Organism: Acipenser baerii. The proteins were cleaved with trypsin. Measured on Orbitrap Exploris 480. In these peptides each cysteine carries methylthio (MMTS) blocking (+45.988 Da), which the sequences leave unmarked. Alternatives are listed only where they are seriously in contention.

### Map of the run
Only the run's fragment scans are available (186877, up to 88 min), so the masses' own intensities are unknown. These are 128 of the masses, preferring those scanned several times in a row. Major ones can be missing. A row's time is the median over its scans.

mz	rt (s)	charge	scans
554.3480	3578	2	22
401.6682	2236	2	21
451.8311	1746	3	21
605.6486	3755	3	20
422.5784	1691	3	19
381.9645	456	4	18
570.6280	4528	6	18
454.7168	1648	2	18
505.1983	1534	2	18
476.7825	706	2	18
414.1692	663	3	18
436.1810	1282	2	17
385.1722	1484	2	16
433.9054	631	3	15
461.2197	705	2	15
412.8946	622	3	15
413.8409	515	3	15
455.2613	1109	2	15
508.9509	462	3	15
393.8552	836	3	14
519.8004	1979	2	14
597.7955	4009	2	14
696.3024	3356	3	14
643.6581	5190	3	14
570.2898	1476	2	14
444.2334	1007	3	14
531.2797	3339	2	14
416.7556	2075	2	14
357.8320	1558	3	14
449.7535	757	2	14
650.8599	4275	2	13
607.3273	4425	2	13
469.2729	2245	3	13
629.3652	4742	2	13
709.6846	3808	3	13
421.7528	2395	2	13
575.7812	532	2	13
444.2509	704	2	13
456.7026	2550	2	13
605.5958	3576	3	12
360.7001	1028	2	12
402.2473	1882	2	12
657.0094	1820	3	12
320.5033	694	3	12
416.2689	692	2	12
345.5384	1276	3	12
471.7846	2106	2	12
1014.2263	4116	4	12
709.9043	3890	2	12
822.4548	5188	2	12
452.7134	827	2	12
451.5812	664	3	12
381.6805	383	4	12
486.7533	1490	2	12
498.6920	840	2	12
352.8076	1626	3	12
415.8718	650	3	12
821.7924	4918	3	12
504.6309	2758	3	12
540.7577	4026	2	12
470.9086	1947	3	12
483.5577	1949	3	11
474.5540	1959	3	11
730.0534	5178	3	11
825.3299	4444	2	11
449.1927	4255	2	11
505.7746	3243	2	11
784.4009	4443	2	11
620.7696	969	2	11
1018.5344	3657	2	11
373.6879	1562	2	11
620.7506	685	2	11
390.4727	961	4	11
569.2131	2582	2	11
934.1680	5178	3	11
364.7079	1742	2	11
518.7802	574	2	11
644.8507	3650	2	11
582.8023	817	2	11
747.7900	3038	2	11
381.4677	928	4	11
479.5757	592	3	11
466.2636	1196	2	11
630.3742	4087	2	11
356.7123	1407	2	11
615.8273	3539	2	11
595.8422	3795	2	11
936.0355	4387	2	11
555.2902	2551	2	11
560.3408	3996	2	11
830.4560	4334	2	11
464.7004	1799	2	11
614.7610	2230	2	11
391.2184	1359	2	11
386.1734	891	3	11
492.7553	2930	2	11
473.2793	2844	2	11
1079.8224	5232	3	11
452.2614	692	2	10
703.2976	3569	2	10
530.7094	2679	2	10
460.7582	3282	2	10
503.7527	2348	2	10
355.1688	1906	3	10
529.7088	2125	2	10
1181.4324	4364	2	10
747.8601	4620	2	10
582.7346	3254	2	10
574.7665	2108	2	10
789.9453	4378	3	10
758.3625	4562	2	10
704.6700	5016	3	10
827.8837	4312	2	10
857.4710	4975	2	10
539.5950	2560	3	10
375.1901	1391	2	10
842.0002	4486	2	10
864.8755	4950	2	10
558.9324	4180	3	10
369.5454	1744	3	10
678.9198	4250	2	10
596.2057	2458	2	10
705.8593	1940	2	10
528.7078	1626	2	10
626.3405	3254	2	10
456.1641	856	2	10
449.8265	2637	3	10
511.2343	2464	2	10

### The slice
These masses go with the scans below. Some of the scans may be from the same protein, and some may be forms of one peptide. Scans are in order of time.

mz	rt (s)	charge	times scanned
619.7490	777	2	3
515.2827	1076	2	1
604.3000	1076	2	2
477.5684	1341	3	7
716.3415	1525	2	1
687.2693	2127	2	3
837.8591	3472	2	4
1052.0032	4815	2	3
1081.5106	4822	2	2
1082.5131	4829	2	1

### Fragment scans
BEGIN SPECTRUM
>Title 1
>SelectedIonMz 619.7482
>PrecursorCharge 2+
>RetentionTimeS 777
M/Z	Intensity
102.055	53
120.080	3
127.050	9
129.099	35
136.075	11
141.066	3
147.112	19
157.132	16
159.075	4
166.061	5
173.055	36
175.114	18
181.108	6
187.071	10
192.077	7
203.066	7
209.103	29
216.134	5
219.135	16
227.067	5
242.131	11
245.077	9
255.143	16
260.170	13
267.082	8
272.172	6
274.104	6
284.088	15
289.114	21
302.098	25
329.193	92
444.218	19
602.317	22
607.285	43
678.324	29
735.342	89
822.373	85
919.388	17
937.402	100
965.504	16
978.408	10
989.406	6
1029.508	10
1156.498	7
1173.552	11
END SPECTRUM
Ions assigned:
| m/z | ion |
|---|---|
| 272.17 | y2 +PR |
| 329.19 | y3 +G |
| 444.22 | y4 +D |
| 607.29 | y5 +Y |
| 678.32 | y6 +A |
| 735.34 | y7 +G |
| 822.37 | y8 +S |
| 937.40 | y9 +D |
| 173.06 | b2 +DG |
| 302.10 | b3 +E |
| 255.14 | y2-17 |
| 919.39 | y9-18 |
| 284.09 | b3-18 |
| 274.10 | a3 |
| 159.08 | int. GE-28 |
| 187.07 | int. GE |
| 203.07 | int. DS |
| 227.07 | int. ED-18 |
| 245.08 | int. ED |
| 102.06 | immonium E |
| 136.08 | immonium Y |
Matches: {"DGEDSGAYDGPR": "very strong, 99%"}
Protein: Protein disulfide-isomerase (EOD39_17582, A0A444V327, Acipenser ruthenus)

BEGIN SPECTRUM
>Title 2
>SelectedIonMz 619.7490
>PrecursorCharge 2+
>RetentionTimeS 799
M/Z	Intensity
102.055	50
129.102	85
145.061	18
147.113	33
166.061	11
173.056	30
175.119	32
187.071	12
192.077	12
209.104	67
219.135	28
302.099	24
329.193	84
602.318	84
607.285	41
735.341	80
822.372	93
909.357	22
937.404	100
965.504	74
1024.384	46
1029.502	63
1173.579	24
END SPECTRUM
Same precursor as scan 1 and at about the same time. Shared peaks include that scan's b2, b3, y3, y5, y7, y8 and y9.
Ions assigned:
| m/z | ion |
|---|---|
| 175.12 | y1 +R |
| 329.19 | y3 +GP |
| 607.29 | y5 +YD |
| 735.34 | y7 +GA |
| 822.37 | y8 +S |
| 937.40 | y9 +D |
| 173.06 | b2 +DG |
| 302.10 | b3 +E |
| 145.06 | a2 |
| 187.07 | int. GE |
| 102.06 | immonium E |
Matches: {"DGEDSGAYDGPR": "very strong, 99%"}
Protein: Protein disulfide-isomerase (EOD39_17582, A0A444V327, Acipenser ruthenus)

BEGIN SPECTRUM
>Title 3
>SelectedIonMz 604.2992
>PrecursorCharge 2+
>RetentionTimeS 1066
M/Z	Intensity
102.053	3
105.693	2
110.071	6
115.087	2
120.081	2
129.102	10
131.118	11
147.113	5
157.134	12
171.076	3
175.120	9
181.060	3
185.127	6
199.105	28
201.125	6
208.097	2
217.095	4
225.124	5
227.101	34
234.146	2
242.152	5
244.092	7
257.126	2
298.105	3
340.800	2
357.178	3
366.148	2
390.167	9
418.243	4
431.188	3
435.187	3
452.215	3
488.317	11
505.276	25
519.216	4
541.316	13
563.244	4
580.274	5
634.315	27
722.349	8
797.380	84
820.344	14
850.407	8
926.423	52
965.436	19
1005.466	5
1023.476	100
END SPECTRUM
Ions assigned:
| m/z | ion |
|---|---|
| 175.12 | y1 +R |
| 418.24 | y4 +AAT |
| 505.28 | y5 +S |
| 634.32 | y6 +E |
| 797.38 | y7 +Y |
| 926.42 | y8 +E |
| 1023.48 | y9 +P |
| 185.13 | b2 +LA |
| 1005.47 | y9-18 |
| 157.13 | a2 |
| 390.17 | int. PEY |
Matches: {"LAPEYESAATR": "very strong, 99%"}
Protein: Protein disulfide-isomerase (EOD39_17582, A0A444V327, Acipenser ruthenus)

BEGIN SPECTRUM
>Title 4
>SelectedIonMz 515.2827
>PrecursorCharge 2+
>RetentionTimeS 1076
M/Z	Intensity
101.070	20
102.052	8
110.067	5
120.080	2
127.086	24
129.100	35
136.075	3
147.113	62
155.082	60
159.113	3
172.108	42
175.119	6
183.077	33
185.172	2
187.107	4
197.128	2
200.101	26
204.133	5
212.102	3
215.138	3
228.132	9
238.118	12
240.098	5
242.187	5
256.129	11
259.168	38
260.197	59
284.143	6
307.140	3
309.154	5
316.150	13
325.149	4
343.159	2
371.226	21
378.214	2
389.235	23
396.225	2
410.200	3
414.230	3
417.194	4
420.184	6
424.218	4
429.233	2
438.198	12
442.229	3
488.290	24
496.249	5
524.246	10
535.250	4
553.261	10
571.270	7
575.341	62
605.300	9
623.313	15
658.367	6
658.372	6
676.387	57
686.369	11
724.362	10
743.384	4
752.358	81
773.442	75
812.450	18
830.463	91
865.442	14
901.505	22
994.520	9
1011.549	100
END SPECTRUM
Ions assigned:
| m/z | ion |
|---|---|
| 147.11 | y1 +K |
| 260.20 | y2 +I |
| 389.24 | y3 +E |
| 575.34 | y5 +SV |
| 676.39 | y6 +T |
| 773.44 | y7 +P |
| 830.46 | y8 +G |
| 901.51 | y9 +A |
| 200.10 | b2 +QA |
| 242.19 | y2-18 |
| 371.23 | y3-18 |
| 658.37 | y6-18 |
| 378.21 | y7-18^2 |
| 812.45 | y8-18 |
| 183.08 | b2-17 |
| 240.10 | b3-17 |
| 438.20 | b5-17 |
| 524.25 | b6-18 |
| 623.31 | b7-18 |
| 752.36 | b8-18 |
| 865.44 | b9-18 |
| 101.07 | a1 |
| 172.11 | a2 |
| 127.09 | int. GP-28 |
| 155.08 | int. GP |
| 159.11 | int. SV-28 |
| 187.11 | int. SV |
| 238.12 | int. GPT-18 |
| 256.13 | int. GPT |
| 316.15 | int. SVE |
| 343.16 | int. GPTS |
| 429.23 | int. SVEI |
Matches: {"QAGPTSVEIK": "very strong, 99%"}
Protein: Protein disulfide-isomerase (EOD39_17582, A0A444V327, Acipenser ruthenus)

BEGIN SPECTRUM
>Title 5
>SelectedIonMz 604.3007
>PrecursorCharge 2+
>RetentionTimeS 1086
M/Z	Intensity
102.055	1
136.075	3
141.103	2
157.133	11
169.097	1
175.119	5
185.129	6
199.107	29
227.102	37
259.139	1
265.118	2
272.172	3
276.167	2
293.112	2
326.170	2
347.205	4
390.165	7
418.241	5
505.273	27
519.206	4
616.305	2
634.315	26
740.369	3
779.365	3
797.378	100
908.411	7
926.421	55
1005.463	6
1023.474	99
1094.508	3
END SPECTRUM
The same precursor as scan 3 and at about the same time. The peaks in common include scan 3's b2, y1, y4, y5, y6, y7, y8 and y9.
Ions assigned:
| m/z | ion |
|---|---|
| 175.12 | y1 +R |
| 276.17 | y2 +T |
| 347.21 | y3 +A |
| 418.24 | y4 +A |
| 505.27 | y5 +S |
| 634.32 | y6 +E |
| 797.38 | y7 +Y |
| 926.42 | y8 +E |
| 1023.47 | y9 +P |
| 1094.51 | y10 +A |
| 185.13 | b2 +LA |
| 259.14 | y2-17 |
| 616.31 | y6-18 |
| 779.37 | y7-18 |
| 908.41 | y8-18 |
| 1005.46 | y9-18 |
| 157.13 | a2 |
| 141.10 | int. AP-28 |
| 169.10 | int. AP |
| 199.11 | int. PE-28 |
| 227.10 | int. PE |
| 265.12 | int. EY-28 |
| 293.11 | int. EY |
| 390.17 | int. PEY |
| 519.21 | int. PEYE |
| 102.06 | immonium E |
| 136.08 | immonium Y |
Matches: {"LAPEYESAATR": "very strong, 99%"}
Protein: Protein disulfide-isomerase (EOD39_17582, A0A444V327, Acipenser ruthenus)

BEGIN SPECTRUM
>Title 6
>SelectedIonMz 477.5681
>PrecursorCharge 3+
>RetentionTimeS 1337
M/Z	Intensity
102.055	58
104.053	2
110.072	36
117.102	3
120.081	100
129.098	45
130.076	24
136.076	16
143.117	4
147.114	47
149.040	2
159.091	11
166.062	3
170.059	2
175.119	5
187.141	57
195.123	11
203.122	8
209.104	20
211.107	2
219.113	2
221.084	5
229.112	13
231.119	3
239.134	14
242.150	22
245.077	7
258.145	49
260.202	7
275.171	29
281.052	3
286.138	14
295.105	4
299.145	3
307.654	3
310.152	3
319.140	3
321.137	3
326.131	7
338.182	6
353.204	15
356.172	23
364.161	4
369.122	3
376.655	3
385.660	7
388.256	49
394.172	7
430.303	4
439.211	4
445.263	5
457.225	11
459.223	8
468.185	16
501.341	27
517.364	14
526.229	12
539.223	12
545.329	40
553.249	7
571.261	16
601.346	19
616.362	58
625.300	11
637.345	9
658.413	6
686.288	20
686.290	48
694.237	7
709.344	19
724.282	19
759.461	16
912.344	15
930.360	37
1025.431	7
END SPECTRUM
Ions assigned:
| m/z | ion |
|---|---|
| 147.11 | y1 +K |
| 275.17 | y2 +Q |
| 388.26 | y3 +L |
| 501.34 | y4 +L |
| 616.36 | y5 +D |
| 219.11 | b2 +FA |
| 356.17 | b3 +H |
| 457.23 | b4 +T |
| 229.11 | b4^2 |
| 571.26 | b5 +N |
| 286.14 | b5^2 |
| 686.29 | b6 +D |
| 930.36 | b8 +ED |
| 258.15 | y2-17 |
| 439.21 | b4-18 |
| 553.25 | b5-18 |
| 912.34 | b8-18 |
| 1025.43 | b9-18 |
| 209.10 | int. AH |
| 242.15 | int. LQ |
| 245.08 | int. DE |
| 310.15 | int. AHT |
| 468.19 | int. HTND |
| 102.06 | immonium E |
| 110.07 | immonium H |
| 120.08 | immonium F |
Matches: {"FAHTNDEDLLQK": "very strong, 99%"}
Protein: a variant or close relative of Protein disulfide-isomerase (EOD39_17582, A0A444V327, Acipenser ruthenus)

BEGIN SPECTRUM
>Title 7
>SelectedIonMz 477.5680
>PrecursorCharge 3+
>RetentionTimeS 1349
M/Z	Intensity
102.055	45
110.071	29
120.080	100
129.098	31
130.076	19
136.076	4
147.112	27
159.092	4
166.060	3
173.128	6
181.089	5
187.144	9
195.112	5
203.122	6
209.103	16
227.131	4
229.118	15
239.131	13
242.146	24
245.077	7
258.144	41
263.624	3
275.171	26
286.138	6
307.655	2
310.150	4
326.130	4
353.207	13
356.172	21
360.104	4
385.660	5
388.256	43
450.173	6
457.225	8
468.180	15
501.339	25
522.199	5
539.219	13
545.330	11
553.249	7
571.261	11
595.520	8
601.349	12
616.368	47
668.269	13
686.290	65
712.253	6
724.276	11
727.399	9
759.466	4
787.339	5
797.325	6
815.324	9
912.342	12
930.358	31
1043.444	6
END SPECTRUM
The same precursor as scan 6 and at about the same time. Shared peaks include scan 6's b5^2, b6, b8, y1, y2, y3, y4 and y5.
Ions assigned:
| m/z | ion |
|---|---|
| 147.11 | y1 +K |
| 275.17 | y2 +Q |
| 388.26 | y3 +L |
| 501.34 | y4 +L |
| 616.37 | y5 +D |
| 356.17 | b3 +FAH |
| 457.23 | b4 +T |
| 571.26 | b5 +N |
| 286.14 | b5^2 |
| 686.29 | b6 +D |
| 815.32 | b7 +E |
| 930.36 | b8 +D |
| 1043.44 | b9 +L |
| 258.14 | y2-17 |
| 727.40 | y6-18 |
| 553.25 | b5-18 |
| 797.33 | b7-18 |
| 912.34 | b8-18 |
| 787.34 | a7 |
| 209.10 | int. AH |
| 229.12 | int. DL |
| 245.08 | int. DE |
| 310.15 | int. AHT |
| 360.10 | int. DED |
| 102.06 | immonium E |
| 110.07 | immonium H |
| 120.08 | immonium F |
Matches: {"FAHTNDEDLLQK": "very strong, 99%"}
Protein: a variant or close relative of Protein disulfide-isomerase (EOD39_17582, A0A444V327, Acipenser ruthenus)

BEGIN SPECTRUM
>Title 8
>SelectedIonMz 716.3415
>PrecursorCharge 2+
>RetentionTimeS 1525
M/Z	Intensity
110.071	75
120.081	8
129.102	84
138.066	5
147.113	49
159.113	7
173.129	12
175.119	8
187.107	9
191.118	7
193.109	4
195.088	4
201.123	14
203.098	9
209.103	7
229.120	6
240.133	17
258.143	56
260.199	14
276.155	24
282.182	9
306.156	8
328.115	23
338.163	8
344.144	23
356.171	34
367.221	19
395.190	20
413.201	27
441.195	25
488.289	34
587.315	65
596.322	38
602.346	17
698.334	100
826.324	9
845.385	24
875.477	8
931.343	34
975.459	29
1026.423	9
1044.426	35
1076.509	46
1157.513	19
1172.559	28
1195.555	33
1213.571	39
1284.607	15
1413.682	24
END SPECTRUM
Compared with scan 6, the neutral mass is about 0.99 Da heavier. Recurring here: scan 6's b3 and y1. Moved by the same mass: scan 6's b8 to 931.34.
Ions assigned:
| m/z | ion |
|---|---|
| 147.11 | y1 +K |
| 975.46 | y8 |
| 1076.51 | y9 +T |
| 1213.57 | y10 +H |
| 1284.61 | y11 +A |
| 356.17 | b3 +FAH |
| 344.14 | b6^2 +TN[Deamidated]D |
| 931.34 | b8 +ED |
| 1044.43 | b9 +L |
| 1157.51 | b10 +L |
| 129.10 | y1-18 |
| 258.14 | y2-17 |
| 1195.56 | y10-18 |
| 338.16 | b3-18 |
| 1026.42 | b9-18 |
| 191.12 | a2 |
| 201.12 | int. DL-28 |
| 209.10 | int. AH |
| 229.12 | int. DL |
| 110.07 | immonium H |
| 120.08 | immonium F |
Matches: {"FAHTN[Deamidated]DEDLLQK": "strong, 90%"}
Protein: a variant or close relative of Protein disulfide-isomerase (EOD39_17582, A0A444V327, Acipenser ruthenus)

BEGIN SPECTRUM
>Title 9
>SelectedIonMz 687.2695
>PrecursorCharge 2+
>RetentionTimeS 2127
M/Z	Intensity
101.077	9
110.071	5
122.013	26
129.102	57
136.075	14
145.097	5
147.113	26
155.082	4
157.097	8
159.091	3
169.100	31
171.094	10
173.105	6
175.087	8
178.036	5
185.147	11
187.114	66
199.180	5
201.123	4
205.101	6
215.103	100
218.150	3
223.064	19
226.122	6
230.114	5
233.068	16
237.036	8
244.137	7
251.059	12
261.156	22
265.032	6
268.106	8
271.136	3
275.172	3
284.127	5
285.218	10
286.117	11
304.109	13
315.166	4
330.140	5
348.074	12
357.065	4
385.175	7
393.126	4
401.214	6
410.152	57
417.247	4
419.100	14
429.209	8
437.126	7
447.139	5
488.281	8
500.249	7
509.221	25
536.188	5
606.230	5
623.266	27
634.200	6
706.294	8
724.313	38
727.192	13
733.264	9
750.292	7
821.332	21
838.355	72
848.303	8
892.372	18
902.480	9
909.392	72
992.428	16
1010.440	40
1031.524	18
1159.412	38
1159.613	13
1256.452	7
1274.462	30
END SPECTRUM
Ions assigned:
| m/z | ion |
|---|---|
| 147.11 | y1 +K |
| 261.16 | y2 +N |
| 410.15 | y3 +C |
| 509.22 | y4 +V |
| 623.27 | y5 +N |
| 724.31 | y6 +T |
| 838.36 | y7 +N |
| 909.39 | y8 +A |
| 1010.44 | y9 +T |
| 1274.46 | y11 +DC |
| 215.10 | b2 +VD |
| 536.19 | b5 +CTA |
| 129.10 | y1-18 |
| 393.13 | y3-17 |
| 706.29 | y6-18 |
| 821.33 | y7-17 |
| 892.37 | y8-17 |
| 992.43 | y9-18 |
| 1256.45 | y11-18 |
| 447.14 | b4-18 |
| 733.26 | b7-18 |
| 237.04 | int. DC-28 |
| 265.03 | int. DC |
| 315.17 | int. TNV |
| 330.14 | int. NTN |
| 429.21 | int. NTNV |
Matches: {"VDCTANTNVCNK": "very strong, 99%"}
Protein: Protein disulfide-isomerase (EOD39_17582, A0A444V327, Acipenser ruthenus)

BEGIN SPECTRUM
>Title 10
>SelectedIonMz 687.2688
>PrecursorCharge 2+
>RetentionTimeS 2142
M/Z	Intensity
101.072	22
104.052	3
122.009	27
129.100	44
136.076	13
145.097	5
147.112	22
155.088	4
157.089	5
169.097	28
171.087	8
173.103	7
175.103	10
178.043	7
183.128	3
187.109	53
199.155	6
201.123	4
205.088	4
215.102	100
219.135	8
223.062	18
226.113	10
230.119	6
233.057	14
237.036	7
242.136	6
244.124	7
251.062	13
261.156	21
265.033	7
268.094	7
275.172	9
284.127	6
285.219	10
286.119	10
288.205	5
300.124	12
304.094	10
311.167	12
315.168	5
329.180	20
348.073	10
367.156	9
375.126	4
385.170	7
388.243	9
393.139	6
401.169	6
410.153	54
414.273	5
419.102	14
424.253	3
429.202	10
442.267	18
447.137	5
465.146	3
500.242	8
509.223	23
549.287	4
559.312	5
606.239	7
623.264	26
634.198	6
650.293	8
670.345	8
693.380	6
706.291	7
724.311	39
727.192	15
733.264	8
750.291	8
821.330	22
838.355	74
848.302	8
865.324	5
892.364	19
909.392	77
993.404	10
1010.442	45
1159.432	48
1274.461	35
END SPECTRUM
The same precursor as scan 9 and at about the same time. Recurring here: scan 9's y3, y4, y5, y6, y7, y8, y9 and y11.
Ions assigned:
| m/z | ion |
|---|---|
| 147.11 | y1 +K |
| 261.16 | y2 +N |
| 410.15 | y3 +C |
| 509.22 | y4 +V |
| 623.26 | y5 +N |
| 724.31 | y6 +T |
| 838.36 | y7 +N |
| 909.39 | y8 +A |
| 1010.44 | y9 +T |
| 1159.43 | y10 +C |
| 1274.46 | y11 +D |
| 215.10 | b2 +VD |
| 465.15 | b4 +CT |
| 865.32 | b8 |
| 606.24 | y5-17 |
| 821.33 | y7-17 |
| 892.36 | y8-17 |
| 993.40 | y9-17 |
| 447.14 | b4-18 |
| 733.26 | b7-18 |
| 848.30 | b8-17 |
| 187.11 | a2 |
| 237.04 | int. DC-28 |
| 265.03 | int. DC |
| 315.17 | int. TNV |
Matches: {"VDCTANTNVCNK": "very strong, 99%"}
Protein: Protein disulfide-isomerase (EOD39_17582, A0A444V327, Acipenser ruthenus)

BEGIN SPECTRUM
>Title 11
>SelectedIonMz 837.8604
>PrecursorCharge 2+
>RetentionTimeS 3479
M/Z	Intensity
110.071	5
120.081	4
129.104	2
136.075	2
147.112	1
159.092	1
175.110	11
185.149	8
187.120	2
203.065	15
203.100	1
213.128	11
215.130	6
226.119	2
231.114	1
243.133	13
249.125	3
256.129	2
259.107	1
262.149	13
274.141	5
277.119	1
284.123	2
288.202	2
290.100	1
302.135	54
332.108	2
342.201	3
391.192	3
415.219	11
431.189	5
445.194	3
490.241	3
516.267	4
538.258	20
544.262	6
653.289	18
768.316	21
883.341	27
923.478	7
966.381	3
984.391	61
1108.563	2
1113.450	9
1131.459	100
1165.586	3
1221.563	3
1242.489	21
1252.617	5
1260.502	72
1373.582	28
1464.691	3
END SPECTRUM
Ions assigned:
| m/z | ion |
|---|---|
| 262.15 | y2 +SR |
| 391.19 | y3 +E |
| 538.26 | y4 +F |
| 653.29 | y5 +D |
| 768.32 | y6 +D |
| 883.34 | y7 +D |
| 984.39 | y8 +T |
| 1131.46 | y9 +F |
| 1260.50 | y10 +E |
| 1373.58 | y11 +L |
| 203.07 | b2 +SD |
| 302.14 | b3 +V |
| 415.22 | b4 +L |
| 544.26 | b5 +E |
| 966.38 | y8-18 |
| 1113.45 | y9-18 |
| 1242.49 | y10-18 |
| 284.12 | b3-18 |
| 274.14 | a3 |
| 516.27 | a5 |
| 231.11 | int. FT-18 |
| 243.13 | int. LE |
| 249.13 | int. FT |
| 259.11 | int. EF-18 |
| 277.12 | int. EF |
| 332.11 | int. TDD |
| 342.20 | int. VLE |
| 120.08 | immonium F |
Matches: {"SDVLEFTDDDFESR": "very strong, 99%"}
Protein: Protein disulfide-isomerase (EOD39_17582, A0A444V327, Acipenser ruthenus)

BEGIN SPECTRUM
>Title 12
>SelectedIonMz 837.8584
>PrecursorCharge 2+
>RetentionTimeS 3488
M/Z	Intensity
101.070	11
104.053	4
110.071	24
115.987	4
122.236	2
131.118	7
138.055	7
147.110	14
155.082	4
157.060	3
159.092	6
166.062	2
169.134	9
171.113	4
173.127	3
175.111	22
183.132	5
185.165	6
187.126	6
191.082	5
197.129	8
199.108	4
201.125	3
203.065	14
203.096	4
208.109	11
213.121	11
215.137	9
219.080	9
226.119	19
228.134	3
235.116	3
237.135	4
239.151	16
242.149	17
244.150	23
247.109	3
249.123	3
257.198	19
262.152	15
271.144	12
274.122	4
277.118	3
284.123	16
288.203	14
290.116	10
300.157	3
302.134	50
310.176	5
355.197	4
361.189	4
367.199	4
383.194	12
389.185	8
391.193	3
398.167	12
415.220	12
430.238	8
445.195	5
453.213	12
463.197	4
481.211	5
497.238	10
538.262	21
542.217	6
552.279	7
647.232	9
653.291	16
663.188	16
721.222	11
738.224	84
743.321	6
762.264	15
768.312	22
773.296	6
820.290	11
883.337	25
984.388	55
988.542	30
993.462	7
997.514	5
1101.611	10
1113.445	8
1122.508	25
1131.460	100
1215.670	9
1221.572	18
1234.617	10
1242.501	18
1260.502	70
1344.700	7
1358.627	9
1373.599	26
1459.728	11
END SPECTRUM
Same precursor as scan 11 and at about the same time. Shared peaks include that scan's y4, y5, y6, y7, y8, y9, y10 and y11.
Ions assigned:
| m/z | ion |
|---|---|
| 262.15 | y2 +SR |
| 391.19 | y3 +E |
| 538.26 | y4 +F |
| 653.29 | y5 +D |
| 768.31 | y6 +D |
| 883.34 | y7 +D |
| 984.39 | y8 +T |
| 1131.46 | y9 +F |
| 1260.50 | y10 +E |
| 1373.60 | y11 +L |
| 203.07 | b2 +SD |
| 302.13 | b3 +V |
| 415.22 | b4 +L |
| 1113.45 | y9-18 |
| 1242.50 | y10-18 |
| 284.12 | b3-18 |
Matches: {"SDVLEFTDDDFESR": "very strong, 99%"}
Protein: Protein disulfide-isomerase (EOD39_17582, A0A444V327, Acipenser ruthenus)

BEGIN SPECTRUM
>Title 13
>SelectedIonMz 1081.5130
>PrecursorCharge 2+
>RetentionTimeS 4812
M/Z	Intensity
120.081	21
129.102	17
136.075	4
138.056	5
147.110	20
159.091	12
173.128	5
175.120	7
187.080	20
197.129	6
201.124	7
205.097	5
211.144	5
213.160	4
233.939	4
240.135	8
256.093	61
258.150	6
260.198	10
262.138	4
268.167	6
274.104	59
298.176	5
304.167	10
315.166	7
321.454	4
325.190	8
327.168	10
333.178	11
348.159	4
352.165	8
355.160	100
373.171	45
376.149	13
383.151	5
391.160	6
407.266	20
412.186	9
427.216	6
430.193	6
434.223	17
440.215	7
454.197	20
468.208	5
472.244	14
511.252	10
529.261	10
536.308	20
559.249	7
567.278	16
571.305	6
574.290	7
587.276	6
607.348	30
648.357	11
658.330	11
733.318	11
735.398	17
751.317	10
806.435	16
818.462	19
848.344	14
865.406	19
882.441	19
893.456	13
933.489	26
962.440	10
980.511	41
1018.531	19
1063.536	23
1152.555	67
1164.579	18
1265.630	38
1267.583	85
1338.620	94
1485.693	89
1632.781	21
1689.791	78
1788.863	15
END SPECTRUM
Ions assigned:
| m/z | ion |
|---|---|
| 260.20 | y2 +LK |
| 407.27 | y3 +F |
| 536.31 | y4 +E |
| 607.35 | y5 +A |
| 735.40 | y6 +Q |
| 806.44 | y7 +A |
| 980.51 | y9 +SS |
| 1152.56 | y11 +GD |
| 1267.58 | y12 +D |
| 1338.62 | y13 +A |
| 1485.69 | y14 +F |
| 1632.78 | y15 +F |
| 1689.79 | y16 +G |
| 1788.86 | y17 +V |
| 274.10 | b3 +DAS |
| 373.17 | b4 +V |
| 472.24 | b5 +V |
| 529.26 | b6 +G |
| 129.10 | y1-18 |
| 256.09 | b3-18 |
| 355.16 | b4-18 |
| 511.25 | b6-18 |
| 658.33 | b7-18 |
| 205.10 | int. GF |
| 304.17 | int. VGF |
| 348.16 | int. AEF |
| 352.17 | int. GFF |
| 391.16 | int. FADG |
| 120.08 | immonium F |
Matches: {"DASVVGFFADGDSSAQAEFLK via the M+1 peak": "very strong, 99%"}
Protein: Protein disulfide-isomerase (EOD39_17582, A0A444V327, Acipenser ruthenus)

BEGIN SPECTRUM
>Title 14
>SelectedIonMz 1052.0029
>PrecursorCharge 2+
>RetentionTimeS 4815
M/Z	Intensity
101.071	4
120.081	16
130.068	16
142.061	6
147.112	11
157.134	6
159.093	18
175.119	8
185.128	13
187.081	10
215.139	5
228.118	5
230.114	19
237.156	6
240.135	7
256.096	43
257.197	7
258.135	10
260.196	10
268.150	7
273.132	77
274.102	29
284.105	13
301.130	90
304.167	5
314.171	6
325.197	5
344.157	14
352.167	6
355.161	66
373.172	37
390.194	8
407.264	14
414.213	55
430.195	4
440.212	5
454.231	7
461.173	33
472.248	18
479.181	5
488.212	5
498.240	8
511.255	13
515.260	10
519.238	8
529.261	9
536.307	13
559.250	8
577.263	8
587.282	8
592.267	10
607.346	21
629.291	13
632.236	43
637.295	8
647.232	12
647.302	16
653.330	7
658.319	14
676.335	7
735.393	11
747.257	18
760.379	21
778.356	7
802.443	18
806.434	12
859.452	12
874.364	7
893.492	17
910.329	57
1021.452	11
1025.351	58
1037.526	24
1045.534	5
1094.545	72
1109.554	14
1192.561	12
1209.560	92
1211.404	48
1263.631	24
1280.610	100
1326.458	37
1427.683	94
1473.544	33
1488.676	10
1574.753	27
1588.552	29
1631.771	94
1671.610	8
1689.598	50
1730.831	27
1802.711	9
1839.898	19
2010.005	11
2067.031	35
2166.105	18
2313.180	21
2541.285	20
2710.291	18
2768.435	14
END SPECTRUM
Ions assigned:
| m/z | ion |
|---|---|
| 147.11 | y1 +K |
| 260.20 | y2 +L |
| 407.26 | y3 +F |
| 536.31 | y4 +E |
| 607.35 | y5 +A |
| 735.39 | y6 +Q |
| 806.43 | y7 +A |
| 1037.53 | y10 +GSS |
| 1094.55 | y11 +G |
| 1209.56 | y12 +D |
| 1280.61 | y13 +A |
| 1427.68 | y14 +F |
| 1574.75 | y15 +F |
| 1631.77 | y16 +G |
| 1730.83 | y17 +V |
| 274.10 | b3 +DAS |
| 373.17 | b4 +V |
| 472.25 | b5 +V |
| 529.26 | b6 +G |
| 676.34 | b7 +F |
| 1192.56 | y12-17 |
| 256.10 | b3-18 |
| 355.16 | b4-18 |
| 454.23 | b5-18 |
| 511.26 | b6-18 |
| 658.32 | b7-18 |
| 304.17 | int. VGF |
| 352.17 | int. GFF |
| 101.07 | immonium Q |
| 120.08 | immonium F |
Matches: {"DASVVGFFADGGSSAQAEFLK": "very strong, 99%"}
Protein: a variant or close relative of Protein disulfide-isomerase (EOD39_17582, A0A444V327, Acipenser ruthenus)

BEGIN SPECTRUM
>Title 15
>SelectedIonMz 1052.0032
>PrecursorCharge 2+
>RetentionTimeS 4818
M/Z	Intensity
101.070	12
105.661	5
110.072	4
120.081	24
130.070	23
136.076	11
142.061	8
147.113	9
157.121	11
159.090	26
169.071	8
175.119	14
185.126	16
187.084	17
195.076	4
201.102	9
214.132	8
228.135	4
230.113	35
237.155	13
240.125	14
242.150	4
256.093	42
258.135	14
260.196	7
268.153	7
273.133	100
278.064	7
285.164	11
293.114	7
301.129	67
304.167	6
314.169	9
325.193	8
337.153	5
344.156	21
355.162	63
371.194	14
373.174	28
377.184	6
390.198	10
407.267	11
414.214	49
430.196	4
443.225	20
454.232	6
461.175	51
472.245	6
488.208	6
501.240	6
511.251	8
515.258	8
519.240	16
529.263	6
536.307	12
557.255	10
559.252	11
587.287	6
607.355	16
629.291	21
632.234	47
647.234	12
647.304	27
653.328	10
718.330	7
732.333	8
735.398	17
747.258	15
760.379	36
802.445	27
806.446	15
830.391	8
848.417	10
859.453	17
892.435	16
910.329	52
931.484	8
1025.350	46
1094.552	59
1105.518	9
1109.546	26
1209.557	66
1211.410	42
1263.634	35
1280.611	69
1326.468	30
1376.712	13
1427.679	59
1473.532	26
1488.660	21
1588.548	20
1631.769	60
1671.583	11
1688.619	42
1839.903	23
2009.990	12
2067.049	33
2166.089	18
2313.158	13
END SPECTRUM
Same precursor as scan 14 and at about the same time. Recurring here: that scan's y5, y6, y7, y11, y12, y13, y14 and y16.
Ions assigned:
| m/z | ion |
|---|---|
| 147.11 | y1 +K |
| 260.20 | y2 +L |
| 407.27 | y3 +F |
| 536.31 | y4 +E |
| 607.36 | y5 +A |
| 735.40 | y6 +Q |
| 806.45 | y7 +A |
| 1094.55 | y11 |
| 1209.56 | y12 +D |
| 1280.61 | y13 +A |
| 1427.68 | y14 +F |
| 1631.77 | y16 +GF |
| 373.17 | b4 |
| 472.25 | b5 +V |
| 529.26 | b6 +G |
| 256.09 | b3-18 |
| 355.16 | b4-18 |
| 454.23 | b5-18 |
| 511.25 | b6-18 |
| 304.17 | int. VGF |
| 101.07 | immonium Q |
| 120.08 | immonium F |
Matches: {"DASVVGFFADGGSSAQAEFLK": "very strong, 99%"}
Protein: a variant or close relative of Protein disulfide-isomerase (EOD39_17582, A0A444V327, Acipenser ruthenus)

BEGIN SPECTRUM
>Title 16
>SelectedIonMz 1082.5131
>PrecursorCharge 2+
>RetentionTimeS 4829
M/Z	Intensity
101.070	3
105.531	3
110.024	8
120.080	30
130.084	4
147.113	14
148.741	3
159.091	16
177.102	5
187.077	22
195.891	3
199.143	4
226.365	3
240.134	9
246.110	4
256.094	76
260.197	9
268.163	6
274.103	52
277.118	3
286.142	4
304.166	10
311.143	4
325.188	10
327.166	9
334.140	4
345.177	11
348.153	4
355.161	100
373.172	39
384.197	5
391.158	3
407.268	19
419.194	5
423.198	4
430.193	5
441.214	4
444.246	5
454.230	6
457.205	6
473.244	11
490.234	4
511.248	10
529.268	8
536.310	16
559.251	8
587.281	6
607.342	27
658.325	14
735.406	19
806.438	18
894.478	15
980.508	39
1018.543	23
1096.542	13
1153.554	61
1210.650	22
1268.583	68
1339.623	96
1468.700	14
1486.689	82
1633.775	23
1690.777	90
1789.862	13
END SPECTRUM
Ions assigned:
| m/z | ion |
|---|---|
| 147.11 | y1 +K |
| 260.20 | y2 +L |
| 407.27 | y3 +F |
| 536.31 | y4 +E |
| 607.34 | y5 +A |
| 894.48 | y8 +SAQ[Deamidated] |
| 1096.54 | y10 +DS |
| 1153.55 | y11 +G |
| 1268.58 | y12 +D |
| 1339.62 | y13 +A |
| 1486.69 | y14 +F |
| 1633.78 | y15 +F |
| 1690.78 | y16 +G |
| 1789.86 | y17 +V |
| 274.10 | b3 +DAS |
| 373.17 | b4 +V |
| 529.27 | b6 +VG |
| 130.08 | y1-17 |
| 1468.70 | y14-18 |
| 256.09 | b3-18 |
| 355.16 | b4-18 |
| 454.23 | b5-18 |
| 511.25 | b6-18 |
| 658.33 | b7-18 |
| 246.11 | a3 |
| 345.18 | a4 |
| 277.12 | int. EF |
| 304.17 | int. VGF |
| 334.14 | int. FAD |
| 120.08 | immonium F |
Matches: {"DASVVGFFADGDSSAQ[Deamidated]AEFLK via the M+2 peak": "moderate, 80%", "DASVVGFFADGDSSAQAEFLK via the M+3 peak": "very weak, 10%"}
The extra dalton could be deamidation or an isotope peak.
Protein: Protein disulfide-isomerase (EOD39_17582, A0A444V327, Acipenser ruthenus)

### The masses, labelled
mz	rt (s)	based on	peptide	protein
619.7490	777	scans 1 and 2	DGEDSGAYDGPR	Protein disulfide-isomerase (A0A444V327)
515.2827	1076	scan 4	QAGPTSVEIK	Protein disulfide-isomerase (A0A444V327)
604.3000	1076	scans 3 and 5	LAPEYESAATR	Protein disulfide-isomerase (A0A444V327)
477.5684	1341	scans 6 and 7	FAHTNDEDLLQK	a variant or close relative of Protein disulfide-isomerase (A0A444V327)
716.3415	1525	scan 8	FAHTN[Deamidated]DEDLLQK	a variant or close relative of Protein disulfide-isomerase (A0A444V327)
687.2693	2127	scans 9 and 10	VDCTANTNVCNK	Protein disulfide-isomerase (A0A444V327)
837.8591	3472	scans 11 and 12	SDVLEFTDDDFESR	Protein disulfide-isomerase (A0A444V327)
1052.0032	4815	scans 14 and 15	DASVVGFFADGGSSAQAEFLK	a variant or close relative of Protein disulfide-isomerase (A0A444V327)
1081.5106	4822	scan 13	DASVVGFFADGDSSAQAEFLK via the M+1 peak	Protein disulfide-isomerase (A0A444V327)
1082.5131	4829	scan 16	DASVVGFFADGDSSAQ[Deamidated]AEFLK via the M+2 peak (uncertain)	Protein disulfide-isomerase (A0A444V327)

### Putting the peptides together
- Scans 1, 2, 3, 4, 5, 6, 7, 8, 9, 10, 11, 12, 13, 14, 15 and 16: 8 peptides of Protein disulfide-isomerase (EOD39_17582, A0A444V327, Acipenser ruthenus) or of its close relatives.